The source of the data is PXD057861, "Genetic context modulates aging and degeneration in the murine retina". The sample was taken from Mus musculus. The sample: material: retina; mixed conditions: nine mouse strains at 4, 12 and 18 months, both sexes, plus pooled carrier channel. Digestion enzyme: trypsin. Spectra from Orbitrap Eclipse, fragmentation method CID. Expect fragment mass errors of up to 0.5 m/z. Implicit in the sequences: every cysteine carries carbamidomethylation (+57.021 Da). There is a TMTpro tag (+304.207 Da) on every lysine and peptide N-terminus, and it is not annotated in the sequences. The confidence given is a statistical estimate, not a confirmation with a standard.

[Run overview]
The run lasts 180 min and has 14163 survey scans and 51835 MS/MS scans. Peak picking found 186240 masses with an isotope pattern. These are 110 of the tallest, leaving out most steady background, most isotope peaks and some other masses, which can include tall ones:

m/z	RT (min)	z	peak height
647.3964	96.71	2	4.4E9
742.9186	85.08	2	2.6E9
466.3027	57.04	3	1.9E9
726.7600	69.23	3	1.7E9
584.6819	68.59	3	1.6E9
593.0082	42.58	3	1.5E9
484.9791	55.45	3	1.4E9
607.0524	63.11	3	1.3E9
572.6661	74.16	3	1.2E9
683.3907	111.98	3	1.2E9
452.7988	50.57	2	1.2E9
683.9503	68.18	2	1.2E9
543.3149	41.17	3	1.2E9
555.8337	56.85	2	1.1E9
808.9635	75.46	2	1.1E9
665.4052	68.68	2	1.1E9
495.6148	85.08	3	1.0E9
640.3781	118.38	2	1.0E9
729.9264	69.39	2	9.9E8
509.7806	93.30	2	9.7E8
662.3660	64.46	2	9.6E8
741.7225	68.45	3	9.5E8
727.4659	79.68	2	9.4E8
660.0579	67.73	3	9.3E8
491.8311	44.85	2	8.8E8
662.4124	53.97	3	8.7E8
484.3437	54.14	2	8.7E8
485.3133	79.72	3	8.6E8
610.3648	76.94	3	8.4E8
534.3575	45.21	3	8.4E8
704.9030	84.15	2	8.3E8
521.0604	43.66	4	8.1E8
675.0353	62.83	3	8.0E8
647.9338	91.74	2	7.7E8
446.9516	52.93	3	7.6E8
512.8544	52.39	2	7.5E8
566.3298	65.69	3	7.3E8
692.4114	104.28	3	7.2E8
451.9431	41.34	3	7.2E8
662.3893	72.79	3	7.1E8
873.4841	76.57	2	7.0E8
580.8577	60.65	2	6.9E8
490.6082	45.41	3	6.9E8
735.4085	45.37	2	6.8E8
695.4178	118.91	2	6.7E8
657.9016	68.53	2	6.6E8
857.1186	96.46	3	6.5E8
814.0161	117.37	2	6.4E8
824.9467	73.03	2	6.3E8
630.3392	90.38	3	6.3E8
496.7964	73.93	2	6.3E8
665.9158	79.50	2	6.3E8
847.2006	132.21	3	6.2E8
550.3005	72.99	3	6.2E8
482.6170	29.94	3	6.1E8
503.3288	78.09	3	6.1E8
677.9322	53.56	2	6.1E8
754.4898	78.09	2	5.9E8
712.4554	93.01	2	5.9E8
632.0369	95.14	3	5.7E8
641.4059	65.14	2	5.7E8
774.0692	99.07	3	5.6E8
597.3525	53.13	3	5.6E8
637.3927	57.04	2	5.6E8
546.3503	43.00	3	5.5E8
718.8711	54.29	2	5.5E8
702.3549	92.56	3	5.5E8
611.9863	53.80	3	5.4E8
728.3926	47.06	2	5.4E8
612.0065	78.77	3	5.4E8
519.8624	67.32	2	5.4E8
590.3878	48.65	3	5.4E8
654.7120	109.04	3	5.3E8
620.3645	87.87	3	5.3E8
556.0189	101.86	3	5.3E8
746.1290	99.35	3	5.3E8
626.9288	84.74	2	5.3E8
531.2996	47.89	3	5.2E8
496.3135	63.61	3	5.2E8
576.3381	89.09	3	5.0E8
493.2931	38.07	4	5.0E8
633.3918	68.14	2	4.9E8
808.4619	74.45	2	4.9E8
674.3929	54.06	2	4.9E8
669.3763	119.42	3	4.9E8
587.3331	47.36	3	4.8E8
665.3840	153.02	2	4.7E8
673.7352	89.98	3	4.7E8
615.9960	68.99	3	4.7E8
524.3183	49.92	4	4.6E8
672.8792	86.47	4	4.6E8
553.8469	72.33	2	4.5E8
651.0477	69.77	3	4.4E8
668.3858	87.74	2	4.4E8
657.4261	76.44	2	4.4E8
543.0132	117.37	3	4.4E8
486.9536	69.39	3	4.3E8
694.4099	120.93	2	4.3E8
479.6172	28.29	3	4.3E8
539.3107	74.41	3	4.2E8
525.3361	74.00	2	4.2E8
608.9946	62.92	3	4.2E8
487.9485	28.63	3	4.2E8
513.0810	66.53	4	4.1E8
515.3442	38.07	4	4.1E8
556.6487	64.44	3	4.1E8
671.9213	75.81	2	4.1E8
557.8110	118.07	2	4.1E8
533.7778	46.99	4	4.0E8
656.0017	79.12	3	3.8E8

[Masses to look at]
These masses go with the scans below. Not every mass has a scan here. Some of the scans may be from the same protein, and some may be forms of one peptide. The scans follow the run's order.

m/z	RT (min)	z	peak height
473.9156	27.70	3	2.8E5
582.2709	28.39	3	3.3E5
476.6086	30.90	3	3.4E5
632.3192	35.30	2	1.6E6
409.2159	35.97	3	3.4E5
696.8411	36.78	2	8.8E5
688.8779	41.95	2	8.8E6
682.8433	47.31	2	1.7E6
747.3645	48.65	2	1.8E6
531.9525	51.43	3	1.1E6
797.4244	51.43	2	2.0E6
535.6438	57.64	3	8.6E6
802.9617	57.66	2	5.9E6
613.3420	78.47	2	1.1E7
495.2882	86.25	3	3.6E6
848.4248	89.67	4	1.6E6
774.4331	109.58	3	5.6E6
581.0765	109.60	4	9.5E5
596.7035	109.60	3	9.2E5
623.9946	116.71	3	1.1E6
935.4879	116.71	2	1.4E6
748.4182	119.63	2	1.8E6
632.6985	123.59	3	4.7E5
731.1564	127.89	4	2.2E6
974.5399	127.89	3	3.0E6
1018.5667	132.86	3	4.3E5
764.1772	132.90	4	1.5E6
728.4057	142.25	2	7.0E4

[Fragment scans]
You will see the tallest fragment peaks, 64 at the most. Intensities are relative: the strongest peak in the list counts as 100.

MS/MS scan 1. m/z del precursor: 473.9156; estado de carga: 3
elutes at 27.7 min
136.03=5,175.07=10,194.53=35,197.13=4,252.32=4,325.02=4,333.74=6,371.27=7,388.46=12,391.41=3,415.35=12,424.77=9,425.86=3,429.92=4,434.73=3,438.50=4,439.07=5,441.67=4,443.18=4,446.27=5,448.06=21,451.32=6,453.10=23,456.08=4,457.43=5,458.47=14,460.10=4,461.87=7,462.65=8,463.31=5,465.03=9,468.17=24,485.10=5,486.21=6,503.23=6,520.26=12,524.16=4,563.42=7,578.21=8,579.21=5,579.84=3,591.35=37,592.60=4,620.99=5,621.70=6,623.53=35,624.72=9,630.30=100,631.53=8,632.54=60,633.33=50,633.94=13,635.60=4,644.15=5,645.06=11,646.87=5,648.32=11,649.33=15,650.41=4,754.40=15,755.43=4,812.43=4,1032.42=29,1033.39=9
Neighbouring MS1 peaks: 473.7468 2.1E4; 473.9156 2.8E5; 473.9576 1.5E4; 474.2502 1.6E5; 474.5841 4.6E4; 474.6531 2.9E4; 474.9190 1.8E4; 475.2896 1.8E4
Likeliest peptide: SQAYYDGRR
Chance of being right: 99%
Also possible: none
Protein: Major prion protein (Prnp, P04925)
Interpreted peaks: 136.03 [imm. Y]; 175.07 [y1]; 194.53 [y3²⁺]; 252.32 [y4²⁺]; 333.74 [y5²⁺]; 371.27 [y3-NH3]; 415.35 [y6²⁺]; 468.17 [precursor-H2O³⁺]; 486.21 [y4-NH3]; 520.26 [b2]; 563.42 [a3]; 591.35 [b3]; 623.53 [b8²⁺]; 648.32 [y5-H2O]; 649.33 [y5-NH3]; 650.41 [y5-NH3+i]; 754.40 [b4]; 755.43 [b4+i]; 1032.42 [b6]; 1033.39 [b6+i]

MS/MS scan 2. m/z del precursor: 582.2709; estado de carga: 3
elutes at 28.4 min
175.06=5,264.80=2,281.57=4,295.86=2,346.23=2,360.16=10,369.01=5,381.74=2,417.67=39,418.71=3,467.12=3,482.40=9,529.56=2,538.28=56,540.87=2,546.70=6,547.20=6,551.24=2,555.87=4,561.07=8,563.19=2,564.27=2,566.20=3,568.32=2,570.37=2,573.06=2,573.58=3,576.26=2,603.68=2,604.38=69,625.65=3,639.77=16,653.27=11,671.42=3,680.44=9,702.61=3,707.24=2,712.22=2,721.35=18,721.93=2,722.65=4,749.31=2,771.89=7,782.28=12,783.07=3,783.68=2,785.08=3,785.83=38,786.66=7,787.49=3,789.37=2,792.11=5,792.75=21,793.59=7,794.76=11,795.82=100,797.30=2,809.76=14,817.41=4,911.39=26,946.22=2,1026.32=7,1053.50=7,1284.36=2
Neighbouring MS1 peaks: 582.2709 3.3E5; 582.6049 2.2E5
Likeliest peptide: REEDEEDAYER
Chance of being right: 99%
Also possible: none
Protein: RNA-binding protein 25 (Rbm25, B2RY56)
Interpreted peaks: 175.06 [y1]; 360.16 [b3²⁺]; 417.67 [b4²⁺]; 467.12 [y3]; 482.40 [b5²⁺]; 538.28 [y4]; 546.70 [b6²⁺]; 604.38 [b7²⁺]; 639.77 [b8²⁺]; 653.27 [y5]; 721.35 [b9²⁺]; 782.28 [y6]; 785.83 [b10²⁺]; 817.41 [b4-NH3]; 911.39 [y7]; 1026.32 [y8]; 1284.36 [y10]

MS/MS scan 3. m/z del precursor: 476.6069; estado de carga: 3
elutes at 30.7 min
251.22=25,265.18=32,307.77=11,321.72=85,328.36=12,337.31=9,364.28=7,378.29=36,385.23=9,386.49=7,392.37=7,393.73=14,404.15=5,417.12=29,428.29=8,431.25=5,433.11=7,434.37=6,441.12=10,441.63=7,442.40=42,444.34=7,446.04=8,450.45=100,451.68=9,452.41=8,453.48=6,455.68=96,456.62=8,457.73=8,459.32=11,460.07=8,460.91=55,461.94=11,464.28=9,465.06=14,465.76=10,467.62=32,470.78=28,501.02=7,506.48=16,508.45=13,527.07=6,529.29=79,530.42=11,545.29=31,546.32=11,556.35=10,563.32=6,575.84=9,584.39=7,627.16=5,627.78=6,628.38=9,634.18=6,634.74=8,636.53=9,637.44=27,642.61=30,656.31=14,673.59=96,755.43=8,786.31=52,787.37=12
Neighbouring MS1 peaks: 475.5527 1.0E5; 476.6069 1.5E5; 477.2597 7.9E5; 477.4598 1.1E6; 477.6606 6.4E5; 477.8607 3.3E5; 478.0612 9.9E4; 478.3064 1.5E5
Likeliest peptide: SHLLQQNQR
Chance of being right: 99%
Also possible: none
Protein: Hamartin (Tsc1, Q9EP53)
Interpreted peaks: 265.18 [b2²⁺]; 321.72 [b3²⁺]; 337.31 [y5²⁺]; 364.28 [a1]; 378.29 [b4²⁺]; 392.37 [b1]; 393.73 [y6²⁺]; 417.12 [y3]; 442.40 [b5²⁺]; 450.45 [y7²⁺]; 470.78 [precursor-H2O³⁺]; 506.48 [b6²⁺]; 529.29 [b2]; 530.42 [b2+i]; 545.29 [y4]; 546.32 [y4+i]; 563.32 [b7²⁺]; 755.43 [b4]; 786.31 [y6]; 787.37 [y6+i]

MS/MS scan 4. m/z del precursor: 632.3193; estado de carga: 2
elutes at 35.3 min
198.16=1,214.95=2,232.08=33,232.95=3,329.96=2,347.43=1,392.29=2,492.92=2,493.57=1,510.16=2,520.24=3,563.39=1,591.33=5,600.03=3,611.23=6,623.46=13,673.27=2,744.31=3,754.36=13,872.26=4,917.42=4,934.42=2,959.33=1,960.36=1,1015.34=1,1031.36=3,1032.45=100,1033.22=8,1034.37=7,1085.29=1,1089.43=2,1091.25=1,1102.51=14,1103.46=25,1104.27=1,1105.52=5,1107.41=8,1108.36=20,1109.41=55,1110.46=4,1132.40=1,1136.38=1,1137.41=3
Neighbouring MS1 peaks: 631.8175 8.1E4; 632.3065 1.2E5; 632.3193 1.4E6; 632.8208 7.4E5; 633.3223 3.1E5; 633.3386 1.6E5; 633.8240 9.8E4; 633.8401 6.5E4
Relative to scan 1, this peptide measures about 156.10 Da lighter. The peaks in common include scan 1's b2, b3, b4 and b6.
Likeliest peptide: SQAYYDGR
Chance of being right: 99%
Also possible: none
Protein: Major prion protein (Prnp, P04925)
Interpreted peaks: 232.08 [y2]; 520.24 [b2]; 591.33 [b3]; 623.46 [precursor-H2O²⁺]; 744.31 [y6]; 754.36 [b4]; 872.26 [y7]; 917.42 [b5]; 1032.45 [b6]; 1089.43 [b7]

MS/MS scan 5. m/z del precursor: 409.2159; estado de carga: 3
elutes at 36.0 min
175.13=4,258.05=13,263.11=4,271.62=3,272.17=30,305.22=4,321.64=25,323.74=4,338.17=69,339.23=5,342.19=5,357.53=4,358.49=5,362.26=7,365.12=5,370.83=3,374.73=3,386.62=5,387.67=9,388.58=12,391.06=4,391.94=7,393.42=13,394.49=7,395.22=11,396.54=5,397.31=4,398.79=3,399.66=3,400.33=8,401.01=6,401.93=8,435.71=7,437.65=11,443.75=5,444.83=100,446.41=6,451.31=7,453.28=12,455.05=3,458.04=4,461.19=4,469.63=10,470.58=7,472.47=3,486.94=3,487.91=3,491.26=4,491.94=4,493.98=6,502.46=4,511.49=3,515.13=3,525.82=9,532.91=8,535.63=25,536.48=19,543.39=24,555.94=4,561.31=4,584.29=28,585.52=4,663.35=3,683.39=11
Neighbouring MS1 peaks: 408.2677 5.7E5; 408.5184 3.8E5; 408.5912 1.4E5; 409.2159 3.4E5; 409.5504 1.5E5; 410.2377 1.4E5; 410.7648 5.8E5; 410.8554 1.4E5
Likeliest peptide: THVMDYR
Chance of being right: 95%
Also possible: none
Protein: Proteasome activator complex subunit 2 (Psme2, P97372)
Interpreted peaks: 175.13 [y1]; 272.17 [b2²⁺]; 338.17 [y2]; 342.19 [y5²⁺]; 387.67 [b4²⁺]; 444.83 [b5²⁺]; 453.28 [y3]; 543.39 [b2]; 584.29 [y4]; 683.39 [y5]

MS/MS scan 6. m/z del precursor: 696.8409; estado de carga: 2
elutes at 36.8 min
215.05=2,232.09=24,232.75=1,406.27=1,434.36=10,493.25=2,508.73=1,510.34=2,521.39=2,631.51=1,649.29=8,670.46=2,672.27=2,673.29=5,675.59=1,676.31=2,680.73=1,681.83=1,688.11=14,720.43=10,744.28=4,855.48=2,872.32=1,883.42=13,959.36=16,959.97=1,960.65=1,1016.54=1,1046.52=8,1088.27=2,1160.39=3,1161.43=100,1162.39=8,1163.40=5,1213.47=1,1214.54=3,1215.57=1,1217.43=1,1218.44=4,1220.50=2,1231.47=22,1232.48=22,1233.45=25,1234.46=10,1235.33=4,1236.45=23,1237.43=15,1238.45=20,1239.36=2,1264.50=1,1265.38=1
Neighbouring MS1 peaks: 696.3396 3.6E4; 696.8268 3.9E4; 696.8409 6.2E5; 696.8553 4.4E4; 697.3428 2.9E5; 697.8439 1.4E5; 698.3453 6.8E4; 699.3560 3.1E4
Compared with scan 4, the neutral mass is about 129.04 Da heavier. The peaks in common include scan 4's y2 and y6. Moved by the same mass: that scan's b2 to 649.29 (b3 here), b3 to 720.43 (b4 here), b4 to 883.42 (b5 here), b5 to 1046.52 (b6 here), b6 to 1161.43 (b7 here).
Likeliest peptide: ESQAYYDGR
Chance of being right: 99%
Also possible: none
Protein: Major prion protein (Prnp, P04925)
Interpreted peaks: 215.05 [y2-NH3]; 232.09 [y2]; 434.36 [b1]; 510.34 [y4]; 521.39 [b2]; 649.29 [b3]; 673.29 [y5]; 688.11 [precursor-H2O²⁺]; 720.43 [b4]; 744.28 [y6]; 883.42 [b5]; 959.36 [y8]; 1046.52 [b6]; 1161.43 [b7]; 1162.39 [b7+i]; 1218.44 [b8]

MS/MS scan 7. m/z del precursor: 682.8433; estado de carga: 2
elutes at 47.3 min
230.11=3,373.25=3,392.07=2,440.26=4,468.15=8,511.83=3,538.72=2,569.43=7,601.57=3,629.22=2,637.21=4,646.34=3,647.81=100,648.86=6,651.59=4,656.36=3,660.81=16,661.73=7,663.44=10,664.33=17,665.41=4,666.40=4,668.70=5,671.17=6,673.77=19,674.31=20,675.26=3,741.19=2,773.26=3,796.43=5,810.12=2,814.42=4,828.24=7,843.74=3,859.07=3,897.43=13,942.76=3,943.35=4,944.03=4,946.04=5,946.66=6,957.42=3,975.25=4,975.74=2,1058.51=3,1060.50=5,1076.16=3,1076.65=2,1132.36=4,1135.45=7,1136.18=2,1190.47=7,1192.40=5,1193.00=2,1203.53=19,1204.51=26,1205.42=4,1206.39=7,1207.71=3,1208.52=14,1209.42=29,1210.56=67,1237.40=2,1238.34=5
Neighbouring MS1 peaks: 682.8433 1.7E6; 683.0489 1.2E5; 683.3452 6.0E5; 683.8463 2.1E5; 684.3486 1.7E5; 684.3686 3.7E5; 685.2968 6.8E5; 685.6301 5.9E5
Likeliest peptide: YTDGSFTNR
Chance of being right: 99%
Also possible: none
Protein: Ceruloplasmin (Cp, Q61147)
Interpreted peaks: 468.15 [b1]; 569.43 [b2]; 656.36 [a3]; 663.44 [y6-H2O]; 664.33 [y6-NH3]; 665.41 [y6-NH3+i]; 666.40 [b3-H2O]; 673.77 [precursor-H2O²⁺]; 741.19 [b4]; 796.43 [y7]; 828.24 [b5]; 897.43 [y8]; 957.42 [b6-H2O]; 975.25 [b6]; 1058.51 [b7-H2O]; 1190.47 [b8]

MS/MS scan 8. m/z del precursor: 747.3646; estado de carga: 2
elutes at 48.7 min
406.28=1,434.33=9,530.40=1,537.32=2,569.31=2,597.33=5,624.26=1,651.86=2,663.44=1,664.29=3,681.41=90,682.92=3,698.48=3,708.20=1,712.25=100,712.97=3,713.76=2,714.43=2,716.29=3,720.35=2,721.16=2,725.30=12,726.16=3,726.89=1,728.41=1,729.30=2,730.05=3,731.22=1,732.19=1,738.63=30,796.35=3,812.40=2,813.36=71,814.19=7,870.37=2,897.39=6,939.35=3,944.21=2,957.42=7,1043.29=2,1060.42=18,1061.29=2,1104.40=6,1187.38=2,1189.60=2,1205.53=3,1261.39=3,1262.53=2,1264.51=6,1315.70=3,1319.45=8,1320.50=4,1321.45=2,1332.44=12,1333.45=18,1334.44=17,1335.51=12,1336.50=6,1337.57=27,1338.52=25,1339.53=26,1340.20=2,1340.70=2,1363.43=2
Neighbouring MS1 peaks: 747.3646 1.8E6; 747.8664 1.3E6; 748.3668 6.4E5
Relative to scan 7, the neutral mass is about 129.04 Da heavier. Recurring here: that scan's y7 and y8. Shifted by that mass: that scan's b1 to 597.33 (b2 here), b2 to 698.48 (b3 here), b4 to 870.37 (b5 here), b5 to 957.42 (b6 here), b6 to 1104.40 (b7 here).
Likeliest peptide: EYTDGSFTNR
Chance of being right: 99%
Also possible: none
Protein: Ceruloplasmin (Cp, Q61147)
Interpreted peaks: 406.28 [a1]; 434.33 [b1]; 569.31 [a2]; 597.33 [b2]; 664.29 [y6-NH3]; 681.41 [y6]; 698.48 [b3]; 738.63 [precursor-H2O²⁺]; 796.35 [y7]; 813.36 [b4]; 814.19 [b4+i]; 870.37 [b5]; 897.39 [y8]; 939.35 [b6-H2O]; 957.42 [b6]; 1060.42 [y9]; 1061.29 [y9+i]; 1104.40 [b7]; 1205.53 [b8]; 1319.45 [b9]; 1320.50 [b9+i]

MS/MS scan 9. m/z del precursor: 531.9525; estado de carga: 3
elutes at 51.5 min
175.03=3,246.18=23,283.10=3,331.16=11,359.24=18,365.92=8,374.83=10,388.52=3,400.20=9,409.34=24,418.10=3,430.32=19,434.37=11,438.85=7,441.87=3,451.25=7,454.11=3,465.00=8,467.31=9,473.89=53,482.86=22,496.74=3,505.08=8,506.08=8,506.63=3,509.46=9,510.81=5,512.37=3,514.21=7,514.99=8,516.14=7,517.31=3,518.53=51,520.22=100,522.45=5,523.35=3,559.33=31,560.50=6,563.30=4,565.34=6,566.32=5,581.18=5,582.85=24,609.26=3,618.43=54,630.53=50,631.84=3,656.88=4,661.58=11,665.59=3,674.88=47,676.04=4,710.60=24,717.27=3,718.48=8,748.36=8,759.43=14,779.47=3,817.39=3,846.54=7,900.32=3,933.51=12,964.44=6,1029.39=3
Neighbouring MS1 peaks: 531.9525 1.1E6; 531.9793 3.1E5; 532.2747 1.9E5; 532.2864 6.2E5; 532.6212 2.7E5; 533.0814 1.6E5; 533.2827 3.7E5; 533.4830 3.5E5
Likeliest peptide: EVQSSEAEALAR
Chance of being right: 99%
Also possible: none
Protein: GTP-binding protein Di-Ras2 (Diras2, Q5PR73)
Interpreted peaks: 246.18 [y2]; 359.24 [y3]; 374.83 [b4²⁺]; 430.32 [y4]; 434.37 [b1]; 467.31 [y9²⁺]; 473.89 [b6-H2O²⁺]; 482.86 [b6²⁺]; 509.46 [b7-H2O²⁺]; 518.53 [b7²⁺]; 559.33 [y5]; 560.50 [y5+i]; 582.85 [b8²⁺]; 618.43 [b9²⁺]; 630.53 [y6]; 674.88 [b10²⁺]; 710.60 [b11²⁺]; 748.36 [b4]; 759.43 [y7]; 846.54 [y8]; 933.51 [y9]; 964.44 [b6]

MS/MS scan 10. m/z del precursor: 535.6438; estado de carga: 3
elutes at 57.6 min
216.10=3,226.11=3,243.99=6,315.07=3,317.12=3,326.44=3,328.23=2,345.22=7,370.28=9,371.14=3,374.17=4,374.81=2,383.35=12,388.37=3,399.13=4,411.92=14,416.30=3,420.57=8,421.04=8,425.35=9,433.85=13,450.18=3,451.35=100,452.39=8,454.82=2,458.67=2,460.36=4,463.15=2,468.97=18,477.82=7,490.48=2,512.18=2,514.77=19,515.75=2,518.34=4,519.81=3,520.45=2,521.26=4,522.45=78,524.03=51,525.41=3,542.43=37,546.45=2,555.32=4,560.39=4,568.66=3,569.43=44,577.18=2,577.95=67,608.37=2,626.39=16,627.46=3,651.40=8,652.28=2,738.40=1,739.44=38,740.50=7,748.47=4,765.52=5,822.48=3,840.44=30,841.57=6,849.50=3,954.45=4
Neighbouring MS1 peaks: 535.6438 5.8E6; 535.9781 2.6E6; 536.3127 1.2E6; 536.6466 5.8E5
Likeliest peptide: GTYLTNEAK
Chance of being right: 99%
Also possible: none
Protein: Cell adhesion molecule 2 (Cadm2, Q8BLQ9)
Interpreted peaks: 370.28 [b4²⁺]; 383.35 [y4²⁺]; 411.92 [b5-H2O²⁺]; 421.04 [b5²⁺]; 433.85 [y5²⁺]; 451.35 [y1]; 452.39 [y1+i]; 468.97 [b6-H2O²⁺]; 477.82 [b6²⁺]; 522.45 [y2]; 542.43 [b7²⁺]; 577.95 [b8²⁺]; 626.39 [b3]; 627.46 [b3+i]; 651.40 [y3]; 652.28 [y3+i]; 739.44 [b4]; 740.50 [b4+i]; 748.47 [y4-NH3]; 765.52 [y4]; 822.48 [b5-H2O]; 840.44 [b5]; 841.57 [b5+i]; 849.50 [y5-NH3]; 954.45 [b6]

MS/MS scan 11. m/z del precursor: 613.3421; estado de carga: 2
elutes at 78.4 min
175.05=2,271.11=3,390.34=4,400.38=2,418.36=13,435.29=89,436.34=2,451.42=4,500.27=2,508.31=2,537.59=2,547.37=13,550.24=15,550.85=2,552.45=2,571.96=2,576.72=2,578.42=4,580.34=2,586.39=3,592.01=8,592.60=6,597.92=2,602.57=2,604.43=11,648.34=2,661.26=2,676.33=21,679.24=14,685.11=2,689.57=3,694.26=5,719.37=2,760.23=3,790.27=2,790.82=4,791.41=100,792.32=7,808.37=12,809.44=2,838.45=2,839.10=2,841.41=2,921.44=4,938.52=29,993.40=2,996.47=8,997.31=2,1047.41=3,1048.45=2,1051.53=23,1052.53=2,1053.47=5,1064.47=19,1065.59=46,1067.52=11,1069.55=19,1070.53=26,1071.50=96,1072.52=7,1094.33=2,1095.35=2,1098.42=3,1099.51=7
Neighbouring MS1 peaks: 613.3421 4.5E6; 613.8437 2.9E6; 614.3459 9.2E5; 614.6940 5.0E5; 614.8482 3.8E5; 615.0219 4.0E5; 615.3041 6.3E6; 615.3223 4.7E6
Likeliest peptide: LEEDFIR
Chance of being right: 99%
Also possible: none
Protein: Coactosin-like protein (Cotl1, Q9CQI6)
Interpreted peaks: 175.05 [y1]; 271.11 [y2-NH3]; 390.34 [a1]; 418.36 [b1]; 435.29 [y3]; 436.34 [y3+i]; 547.37 [b2]; 550.24 [y4]; 604.43 [precursor-H2O²⁺]; 661.26 [y5-H2O]; 676.33 [b3]; 679.24 [y5]; 791.41 [b4]; 792.32 [b4+i]; 808.37 [y6]; 809.44 [y6+i]; 921.44 [b5-NH3]; 938.52 [b5]; 1051.53 [b6]; 1052.53 [b6+i]

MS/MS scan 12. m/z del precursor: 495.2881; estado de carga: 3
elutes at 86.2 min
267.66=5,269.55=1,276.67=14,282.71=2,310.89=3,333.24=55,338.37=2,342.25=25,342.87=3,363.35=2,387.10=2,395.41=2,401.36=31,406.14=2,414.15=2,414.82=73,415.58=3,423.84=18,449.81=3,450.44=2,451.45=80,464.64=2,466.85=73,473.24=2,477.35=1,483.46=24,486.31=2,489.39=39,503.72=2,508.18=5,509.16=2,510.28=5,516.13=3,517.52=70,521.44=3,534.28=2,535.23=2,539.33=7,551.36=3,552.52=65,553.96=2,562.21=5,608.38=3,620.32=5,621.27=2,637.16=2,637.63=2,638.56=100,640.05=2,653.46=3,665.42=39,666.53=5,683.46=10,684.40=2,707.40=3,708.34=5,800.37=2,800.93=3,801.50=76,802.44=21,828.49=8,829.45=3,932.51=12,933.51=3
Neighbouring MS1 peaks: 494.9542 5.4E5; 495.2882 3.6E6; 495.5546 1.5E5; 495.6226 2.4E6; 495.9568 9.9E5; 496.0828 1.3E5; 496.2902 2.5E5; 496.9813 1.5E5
Likeliest peptide: FSVYMTK
Chance of being right: 99%
Also possible: none
Protein: Aspartate aminotransferase, mitochondrial (Got2, P05202)
Interpreted peaks: 276.67 [y2²⁺]; 342.25 [y3²⁺]; 401.36 [b4²⁺]; 423.84 [y4²⁺]; 451.45 [y1]; 466.85 [b5²⁺]; 489.39 [precursor-H2O³⁺]; 517.52 [b6²⁺]; 521.44 [b2-H2O]; 539.33 [b2]; 552.52 [y2]; 638.56 [b3]; 665.42 [y3-H2O]; 683.46 [y3]; 684.40 [y3+i]; 801.50 [b4]; 802.44 [b4+i]; 828.49 [y4-H2O]; 932.51 [b5]; 933.51 [b5+i]

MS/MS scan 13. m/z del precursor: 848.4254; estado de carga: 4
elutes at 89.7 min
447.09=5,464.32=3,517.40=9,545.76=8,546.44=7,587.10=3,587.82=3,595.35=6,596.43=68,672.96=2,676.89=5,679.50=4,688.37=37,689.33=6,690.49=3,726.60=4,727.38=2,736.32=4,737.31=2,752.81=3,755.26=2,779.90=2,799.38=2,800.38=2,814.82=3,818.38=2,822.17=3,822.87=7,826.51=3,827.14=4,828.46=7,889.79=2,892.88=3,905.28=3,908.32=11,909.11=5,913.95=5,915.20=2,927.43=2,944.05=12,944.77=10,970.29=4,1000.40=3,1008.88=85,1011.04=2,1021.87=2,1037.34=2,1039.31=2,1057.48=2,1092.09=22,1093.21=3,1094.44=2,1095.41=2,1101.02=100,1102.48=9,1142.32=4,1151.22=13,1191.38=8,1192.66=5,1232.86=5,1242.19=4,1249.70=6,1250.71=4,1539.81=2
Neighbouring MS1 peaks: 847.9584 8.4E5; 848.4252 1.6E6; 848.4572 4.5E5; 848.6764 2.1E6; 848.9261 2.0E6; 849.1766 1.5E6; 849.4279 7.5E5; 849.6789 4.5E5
Likeliest peptide: VLPGQQYVYVLHANEPSPGEGDSNCVTR
Chance of being right: 99%
Also possible: none
Protein: Ceruloplasmin (Cp, Q61147)
Interpreted peaks: 517.40 [b2]; 596.43 [y11²⁺ or b3-H2O]; 688.37 [y13²⁺]; 736.32 [y6]; 737.31 [y6+i]; 752.81 [y14²⁺]; 799.38 [b5]; 908.32 [y8]; 913.95 [y17²⁺]; 927.43 [b6]; 944.05 [b14²⁺]; 970.29 [y18²⁺]; 1008.88 [b15²⁺]; 1037.34 [y9]; 1101.02 [b17²⁺]; 1151.22 [y21²⁺]; 1191.38 [y11]; 1242.19 [b20²⁺]

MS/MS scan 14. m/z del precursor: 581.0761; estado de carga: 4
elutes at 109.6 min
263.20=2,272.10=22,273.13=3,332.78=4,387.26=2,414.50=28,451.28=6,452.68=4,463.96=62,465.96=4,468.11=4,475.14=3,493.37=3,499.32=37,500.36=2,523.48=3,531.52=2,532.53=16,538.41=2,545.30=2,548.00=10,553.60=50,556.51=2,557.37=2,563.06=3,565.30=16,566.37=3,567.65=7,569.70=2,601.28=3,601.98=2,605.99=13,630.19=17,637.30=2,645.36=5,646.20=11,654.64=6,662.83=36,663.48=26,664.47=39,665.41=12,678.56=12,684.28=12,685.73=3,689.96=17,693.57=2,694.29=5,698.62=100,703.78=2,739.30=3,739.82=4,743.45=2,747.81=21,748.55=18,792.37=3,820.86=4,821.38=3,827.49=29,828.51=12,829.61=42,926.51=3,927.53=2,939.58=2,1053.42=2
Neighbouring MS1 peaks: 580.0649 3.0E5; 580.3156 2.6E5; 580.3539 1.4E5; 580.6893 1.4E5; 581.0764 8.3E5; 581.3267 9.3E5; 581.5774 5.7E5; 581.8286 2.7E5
Likeliest peptide: FLVYVANFDEKDPR
Chance of being right: 99%
Also possible: none
Protein: Rab GDP dissociation inhibitor beta (Gdi2, Q61598)
Interpreted peaks: 272.10 [y2]; 387.26 [y3]; 414.50 [b4²⁺]; 463.96 [b5²⁺]; 499.32 [y10³⁺ or b6²⁺]; 532.53 [y6²⁺]; 553.60 [y11³⁺]; 565.30 [b2]; 566.37 [b2+i]; 605.99 [y7²⁺]; 630.19 [b8²⁺]; 662.83 [y8²⁺]; 664.47 [b3]; 665.41 [b3+i]; 678.56 [b9-H2O²⁺]; 698.62 [y9²⁺]; 747.81 [y10²⁺]; 827.49 [b4]; 828.51 [b4+i]; 829.61 [y11²⁺]; 926.51 [b5]; 927.53 [b5+i]

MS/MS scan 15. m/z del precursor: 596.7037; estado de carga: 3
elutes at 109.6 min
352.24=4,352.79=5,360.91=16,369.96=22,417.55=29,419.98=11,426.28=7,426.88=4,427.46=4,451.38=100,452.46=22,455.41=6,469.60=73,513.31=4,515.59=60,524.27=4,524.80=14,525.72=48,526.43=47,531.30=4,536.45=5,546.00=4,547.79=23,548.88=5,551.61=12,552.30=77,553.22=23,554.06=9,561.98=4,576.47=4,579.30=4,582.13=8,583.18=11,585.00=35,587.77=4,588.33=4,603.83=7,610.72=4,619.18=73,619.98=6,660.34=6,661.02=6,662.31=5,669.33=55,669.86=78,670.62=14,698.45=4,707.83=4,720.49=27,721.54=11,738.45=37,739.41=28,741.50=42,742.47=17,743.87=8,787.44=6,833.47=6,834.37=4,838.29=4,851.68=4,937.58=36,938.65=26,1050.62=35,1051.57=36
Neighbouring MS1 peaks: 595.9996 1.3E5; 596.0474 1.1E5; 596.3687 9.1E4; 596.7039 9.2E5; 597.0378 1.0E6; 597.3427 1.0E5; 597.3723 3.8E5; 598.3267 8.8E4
Likeliest peptide: PLPEPVLWTK
Chance of being right: 99%
Also possible: none
Protein: Cell adhesion molecule 2 (Cadm2, Q8BLQ9)
Interpreted peaks: 369.96 [y3²⁺]; 419.98 [b5²⁺]; 426.28 [y4²⁺]; 451.38 [y1]; 452.46 [y1+i]; 469.60 [b6²⁺]; 524.80 [y6²⁺]; 525.72 [b7²⁺]; 552.30 [y2]; 553.22 [y2+i]; 619.18 [b8²⁺]; 669.86 [b9²⁺]; 720.49 [y3-H2O]; 721.54 [y3-H2O+i]; 738.45 [y3]; 741.50 [b4]; 742.47 [b4+i]; 851.68 [y4]; 937.58 [b6]; 938.65 [b6+i]; 1050.62 [b7]

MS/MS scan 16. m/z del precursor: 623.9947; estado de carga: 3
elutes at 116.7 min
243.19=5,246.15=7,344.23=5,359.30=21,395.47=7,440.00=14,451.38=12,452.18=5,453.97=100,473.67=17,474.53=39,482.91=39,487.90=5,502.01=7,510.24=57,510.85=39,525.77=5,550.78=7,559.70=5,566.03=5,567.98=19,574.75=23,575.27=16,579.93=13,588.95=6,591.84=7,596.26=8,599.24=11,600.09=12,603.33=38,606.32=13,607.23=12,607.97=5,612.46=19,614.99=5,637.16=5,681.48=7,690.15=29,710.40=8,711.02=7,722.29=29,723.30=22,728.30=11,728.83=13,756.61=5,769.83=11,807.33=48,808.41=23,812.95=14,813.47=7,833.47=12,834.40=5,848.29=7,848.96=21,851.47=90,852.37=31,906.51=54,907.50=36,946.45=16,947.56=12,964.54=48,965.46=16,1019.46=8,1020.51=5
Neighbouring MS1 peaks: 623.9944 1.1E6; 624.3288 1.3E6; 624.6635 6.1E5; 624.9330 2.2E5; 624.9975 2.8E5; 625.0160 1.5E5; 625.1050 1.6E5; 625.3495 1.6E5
Likeliest peptide: WDSNVIETFDIAR
Chance of being right: 99%
Also possible: none
Protein: START domain-containing protein 10 (Stard10, Q9JMD3)
Interpreted peaks: 246.15 [y2]; 359.30 [y3]; 453.97 [b5²⁺]; 482.91 [y8²⁺]; 510.24 [b6²⁺]; 574.75 [b7²⁺]; 603.33 [y5-H2O]; 606.32 [b2]; 681.48 [y12-H2O²⁺]; 690.15 [b9-H2O²⁺ or y12²⁺]; 722.29 [y6]; 756.61 [b10²⁺]; 807.33 [b4]; 808.41 [b4+i]; 812.95 [b11²⁺]; 833.47 [y7-H2O]; 851.47 [y7]; 852.37 [y7+i]; 906.51 [b5]; 907.50 [b5+i]; 964.54 [y8]; 965.46 [y8+i]; 1019.46 [b6]; 1020.51 [b6+i]

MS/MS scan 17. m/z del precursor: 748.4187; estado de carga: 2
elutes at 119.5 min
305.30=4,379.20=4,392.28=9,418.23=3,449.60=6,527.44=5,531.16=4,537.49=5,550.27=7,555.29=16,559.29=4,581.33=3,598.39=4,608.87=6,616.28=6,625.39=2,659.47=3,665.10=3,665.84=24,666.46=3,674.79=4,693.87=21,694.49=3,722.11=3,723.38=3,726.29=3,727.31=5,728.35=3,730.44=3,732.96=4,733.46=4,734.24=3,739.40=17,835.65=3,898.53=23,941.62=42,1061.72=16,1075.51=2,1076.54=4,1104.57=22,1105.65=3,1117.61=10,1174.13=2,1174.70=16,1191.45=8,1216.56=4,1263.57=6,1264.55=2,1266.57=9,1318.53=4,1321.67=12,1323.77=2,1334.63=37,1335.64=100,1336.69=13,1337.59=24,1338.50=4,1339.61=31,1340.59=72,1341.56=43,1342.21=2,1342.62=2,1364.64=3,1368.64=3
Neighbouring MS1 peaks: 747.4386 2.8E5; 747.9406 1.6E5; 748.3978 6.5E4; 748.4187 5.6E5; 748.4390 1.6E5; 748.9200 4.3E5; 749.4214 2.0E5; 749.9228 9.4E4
Likeliest peptide: SYPVFYLFR
Chance of being right: 99%
Also possible: none
Protein: Endoplasmic reticulum resident protein 29 (Erp29, P57759)
Interpreted peaks: 392.28 [b1]; 418.23 [y3-NH3]; 527.44 [a2]; 555.29 [b2]; 581.33 [y4-NH3]; 598.39 [y4]; 733.46 [b4-H2O]; 739.40 [precursor-H2O²⁺]; 898.53 [b5]; 941.62 [y7]; 1061.72 [b6]; 1104.57 [y8]; 1105.65 [y8+i]; 1174.70 [b7]; 1321.67 [b8]

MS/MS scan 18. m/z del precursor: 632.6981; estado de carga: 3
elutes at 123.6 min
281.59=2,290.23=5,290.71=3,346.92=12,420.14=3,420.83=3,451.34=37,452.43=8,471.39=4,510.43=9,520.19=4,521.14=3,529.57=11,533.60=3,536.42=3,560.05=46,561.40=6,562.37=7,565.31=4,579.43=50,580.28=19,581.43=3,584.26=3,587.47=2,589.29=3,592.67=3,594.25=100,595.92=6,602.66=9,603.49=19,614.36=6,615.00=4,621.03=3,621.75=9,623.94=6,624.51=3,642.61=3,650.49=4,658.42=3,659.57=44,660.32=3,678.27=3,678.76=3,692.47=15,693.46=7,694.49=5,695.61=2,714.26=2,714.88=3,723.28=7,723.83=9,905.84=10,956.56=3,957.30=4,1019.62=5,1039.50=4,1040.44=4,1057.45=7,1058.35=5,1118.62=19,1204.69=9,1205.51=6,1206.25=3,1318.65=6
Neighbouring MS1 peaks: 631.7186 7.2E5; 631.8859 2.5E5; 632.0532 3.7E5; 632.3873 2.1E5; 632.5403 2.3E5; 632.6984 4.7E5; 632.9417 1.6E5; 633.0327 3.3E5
Likeliest peptide: FIEFDTFIQK
Chance of being right: 99%
Also possible: none
Protein: Vesicle-trafficking protein SEC22b (Sec22b, O08547)
Interpreted peaks: 290.23 [y2²⁺]; 346.92 [y3²⁺]; 451.34 [y1]; 452.43 [y1+i]; 529.57 [b6²⁺]; 561.40 [y2-H2O]; 562.37 [y2-NH3]; 565.31 [b2]; 579.43 [y2]; 580.28 [y2+i]; 594.25 [b7-H2O²⁺]; 602.66 [b7²⁺]; 659.57 [b8²⁺]; 692.47 [y3]; 693.46 [y3+i]; 723.83 [b9²⁺]; 956.56 [b5]; 1204.69 [b7]; 1205.51 [b7+i]

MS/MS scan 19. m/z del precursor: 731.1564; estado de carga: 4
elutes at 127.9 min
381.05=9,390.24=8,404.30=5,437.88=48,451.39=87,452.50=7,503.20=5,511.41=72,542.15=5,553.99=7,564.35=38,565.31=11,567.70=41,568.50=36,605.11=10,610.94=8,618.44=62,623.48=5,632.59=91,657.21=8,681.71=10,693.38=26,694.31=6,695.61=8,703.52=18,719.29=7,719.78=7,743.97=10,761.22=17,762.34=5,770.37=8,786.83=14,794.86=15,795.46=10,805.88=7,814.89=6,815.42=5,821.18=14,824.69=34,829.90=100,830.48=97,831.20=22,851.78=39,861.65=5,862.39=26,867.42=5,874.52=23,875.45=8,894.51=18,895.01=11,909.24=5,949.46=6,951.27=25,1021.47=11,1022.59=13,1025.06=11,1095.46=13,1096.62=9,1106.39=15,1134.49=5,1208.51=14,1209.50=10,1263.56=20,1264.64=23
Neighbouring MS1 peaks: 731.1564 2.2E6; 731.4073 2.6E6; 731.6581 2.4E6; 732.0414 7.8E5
Likeliest peptide: EAQQLFLEPEVLDPESVELK
Chance of being right: 99%
Also possible: none
Protein: Flap endonuclease 1 (Fen1, Q8C5X6)
Interpreted peaks: 437.88 [b5²⁺]; 451.39 [y1]; 452.50 [y1+i]; 511.41 [b6²⁺]; 564.35 [y2]; 565.31 [y2+i]; 610.94 [y8²⁺]; 693.38 [y3]; 694.31 [y3+i]; 761.22 [b4]; 762.34 [b4+i]; 794.86 [b11²⁺]; 829.90 [y12²⁺]; 851.78 [b12²⁺]; 862.39 [y5-NH3]; 874.52 [b5]; 875.45 [b5+i]; 894.51 [y13²⁺]; 909.24 [b13²⁺]; 951.27 [y14²⁺]; 1021.47 [b6]; 1134.49 [b7]; 1263.56 [b8]

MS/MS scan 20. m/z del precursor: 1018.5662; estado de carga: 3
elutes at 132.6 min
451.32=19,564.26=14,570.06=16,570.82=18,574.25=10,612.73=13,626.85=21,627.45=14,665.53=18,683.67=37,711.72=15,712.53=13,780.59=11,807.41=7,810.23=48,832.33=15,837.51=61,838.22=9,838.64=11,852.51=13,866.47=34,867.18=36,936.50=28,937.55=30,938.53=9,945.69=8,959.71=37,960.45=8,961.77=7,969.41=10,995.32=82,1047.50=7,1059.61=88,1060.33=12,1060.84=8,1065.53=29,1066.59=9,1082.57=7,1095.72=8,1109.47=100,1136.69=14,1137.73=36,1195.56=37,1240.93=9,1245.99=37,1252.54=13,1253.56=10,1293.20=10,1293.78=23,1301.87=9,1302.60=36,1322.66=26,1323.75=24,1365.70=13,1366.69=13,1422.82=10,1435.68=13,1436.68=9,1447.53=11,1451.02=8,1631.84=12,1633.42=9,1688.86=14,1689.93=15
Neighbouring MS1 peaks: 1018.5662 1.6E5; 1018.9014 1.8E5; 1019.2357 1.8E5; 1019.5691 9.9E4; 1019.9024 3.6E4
Likeliest peptide: GPDEEHLGILGPVIWAEVGDTIK
Chance of being right: 99%
Also possible: none
Protein: Ceruloplasmin (Cp, Q61147)
Interpreted peaks: 451.32 [y1]; 564.26 [y2]; 574.25 [b3]; 626.85 [b9²⁺]; 665.53 [y3]; 683.67 [b10²⁺]; 711.72 [b11²⁺]; 807.41 [y12-H2O²⁺]; 810.23 [b13²⁺]; 832.33 [b5]; 837.51 [y5]; 866.47 [b14²⁺]; 936.50 [y6]; 959.71 [b15²⁺]; 969.41 [b6]; 995.32 [b16²⁺]; 1047.50 [y7-H2O]; 1059.61 [b17²⁺]; 1065.53 [y7]; 1066.59 [y7+i]; 1082.57 [b7]; 1109.47 [b18²⁺]; 1136.69 [y8]; 1137.73 [b19²⁺]; 1195.56 [b20²⁺]; 1240.93 [y20²⁺]; 1245.99 [b21²⁺]; 1252.54 [b9]; 1253.56 [b9+i]; 1293.20 [b22-H2O²⁺]; 1302.60 [b22²⁺]; 1322.66 [y9]; 1323.75 [y9+i]; 1365.70 [b10]; 1366.69 [b10+i]; 1422.82 [b11]; 1435.68 [y10]; 1436.68 [y10+i]; 1631.84 [y12]; 1688.86 [y13]; 1689.93 [y13+i]

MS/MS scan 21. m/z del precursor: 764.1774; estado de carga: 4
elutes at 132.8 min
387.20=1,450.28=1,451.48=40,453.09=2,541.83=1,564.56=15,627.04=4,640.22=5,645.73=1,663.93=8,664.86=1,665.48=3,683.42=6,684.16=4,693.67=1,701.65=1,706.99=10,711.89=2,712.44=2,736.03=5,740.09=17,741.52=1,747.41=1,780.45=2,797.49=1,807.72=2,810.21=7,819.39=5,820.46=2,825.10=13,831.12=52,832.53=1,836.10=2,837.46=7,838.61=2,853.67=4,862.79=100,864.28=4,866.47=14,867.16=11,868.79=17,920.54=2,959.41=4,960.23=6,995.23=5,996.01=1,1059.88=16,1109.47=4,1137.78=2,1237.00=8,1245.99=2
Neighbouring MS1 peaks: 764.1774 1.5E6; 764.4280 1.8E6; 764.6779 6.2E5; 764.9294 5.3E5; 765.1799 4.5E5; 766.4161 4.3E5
Same neutral mass as scan 20, at another charge and at about the same time. Recurring here: scan 20's b16²⁺, b17²⁺, b18²⁺, b21²⁺, y1, y2, y3 and y5.
Likeliest peptide: GPDEEHLGILGPVIWAEVGDTIK
Chance of being right: 99%
Also possible: none
Protein: Ceruloplasmin (Cp, Q61147)
Interpreted peaks: 451.48 [y1]; 564.56 [y2]; 627.04 [b9²⁺]; 665.48 [y3]; 683.42 [b10²⁺]; 711.89 [b11²⁺]; 780.45 [y4]; 807.72 [y12-H2O²⁺]; 810.21 [b13²⁺]; 837.46 [y5]; 838.61 [y5+i]; 866.47 [b14²⁺]; 995.23 [b16²⁺]; 1059.88 [b17²⁺]; 1109.47 [b18²⁺]; 1237.00 [b21-H2O²⁺]; 1245.99 [b21²⁺]

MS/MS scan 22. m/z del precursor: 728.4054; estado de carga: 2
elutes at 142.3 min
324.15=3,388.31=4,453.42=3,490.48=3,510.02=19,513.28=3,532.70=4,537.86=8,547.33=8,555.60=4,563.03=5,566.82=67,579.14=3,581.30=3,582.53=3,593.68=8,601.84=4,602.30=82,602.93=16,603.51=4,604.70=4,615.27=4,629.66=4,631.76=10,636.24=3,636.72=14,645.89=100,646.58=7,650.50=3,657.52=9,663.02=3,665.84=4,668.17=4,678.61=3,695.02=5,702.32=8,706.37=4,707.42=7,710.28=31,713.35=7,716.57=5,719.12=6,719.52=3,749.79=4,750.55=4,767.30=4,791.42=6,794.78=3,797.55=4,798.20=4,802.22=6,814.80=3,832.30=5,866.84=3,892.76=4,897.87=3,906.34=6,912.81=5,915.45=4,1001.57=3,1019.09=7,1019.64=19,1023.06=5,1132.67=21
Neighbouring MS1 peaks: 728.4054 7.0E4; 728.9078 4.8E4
Likeliest peptide: QTSVADLLASF
Chance of being right: 80%
Also possible: none
Protein: Ubiquitin thioesterase OTUB1 (Otub1, Q7TQI3), if the peptide is right
Interpreted peaks: 324.15 [y3]; 702.32 [b4-H2O]; 791.42 [b5]; 906.34 [b6]; 1001.57 [b7-H2O]; 1019.64 [b7]; 1132.67 [b8]

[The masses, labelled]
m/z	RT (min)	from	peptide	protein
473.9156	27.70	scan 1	SQAYYDGRR	Prnp
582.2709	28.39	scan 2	REEDEEDAYER	Rbm25
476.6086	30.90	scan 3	SHLLQQNQR	Tsc1
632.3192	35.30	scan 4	SQAYYDGR	Prnp
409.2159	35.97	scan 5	THVMDYR	Psme2
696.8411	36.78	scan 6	ESQAYYDGR	Prnp
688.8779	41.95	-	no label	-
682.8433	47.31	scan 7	YTDGSFTNR	Cp
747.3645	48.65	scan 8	EYTDGSFTNR	Cp
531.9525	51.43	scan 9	EVQSSEAEALAR	Diras2
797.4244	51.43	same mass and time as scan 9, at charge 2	EVQSSEAEALAR	Diras2
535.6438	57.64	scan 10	GTYLTNEAK	Cadm2
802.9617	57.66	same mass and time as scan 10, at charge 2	GTYLTNEAK	Cadm2
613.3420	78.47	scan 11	LEEDFIR	Cotl1
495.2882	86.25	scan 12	FSVYMTK	Got2
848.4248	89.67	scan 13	VLPGQQYVYVLHANEPSPGEGDSNCVTR	Cp
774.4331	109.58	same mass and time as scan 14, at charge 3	FLVYVANFDEKDPR	Gdi2
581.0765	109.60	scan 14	FLVYVANFDEKDPR	Gdi2
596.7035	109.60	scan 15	PLPEPVLWTK	Cadm2
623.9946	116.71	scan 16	WDSNVIETFDIAR	Stard10
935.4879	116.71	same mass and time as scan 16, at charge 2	WDSNVIETFDIAR	Stard10
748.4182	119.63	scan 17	SYPVFYLFR	Erp29
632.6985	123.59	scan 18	FIEFDTFIQK	Sec22b
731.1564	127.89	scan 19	EAQQLFLEPEVLDPESVELK	Fen1
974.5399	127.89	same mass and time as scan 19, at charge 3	EAQQLFLEPEVLDPESVELK	Fen1
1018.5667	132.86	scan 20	GPDEEHLGILGPVIWAEVGDTIK	Cp
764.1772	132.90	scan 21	GPDEEHLGILGPVIWAEVGDTIK	Cp
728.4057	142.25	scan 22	QTSVADLLASF (uncertain)	Otub1, if the peptide is right

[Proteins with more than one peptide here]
- Scans 1, 4 and 6: 3 peptides of Major prion protein (Prnp, P04925). These scans cover residues 220-229 of its 254 residues.
- Scans 7, 8, 13, 20 and 21: 4 peptides of Ceruloplasmin (Cp, Q61147). These scans cover residues 149-176, 426-435 and 439-461 of its 1061 residues.
- Scans 10 and 15: 2 peptides of Cell adhesion molecule 2 (Cadm2, Q8BLQ9). These scans cover residues 254-263 and 397-405 of its 435 residues.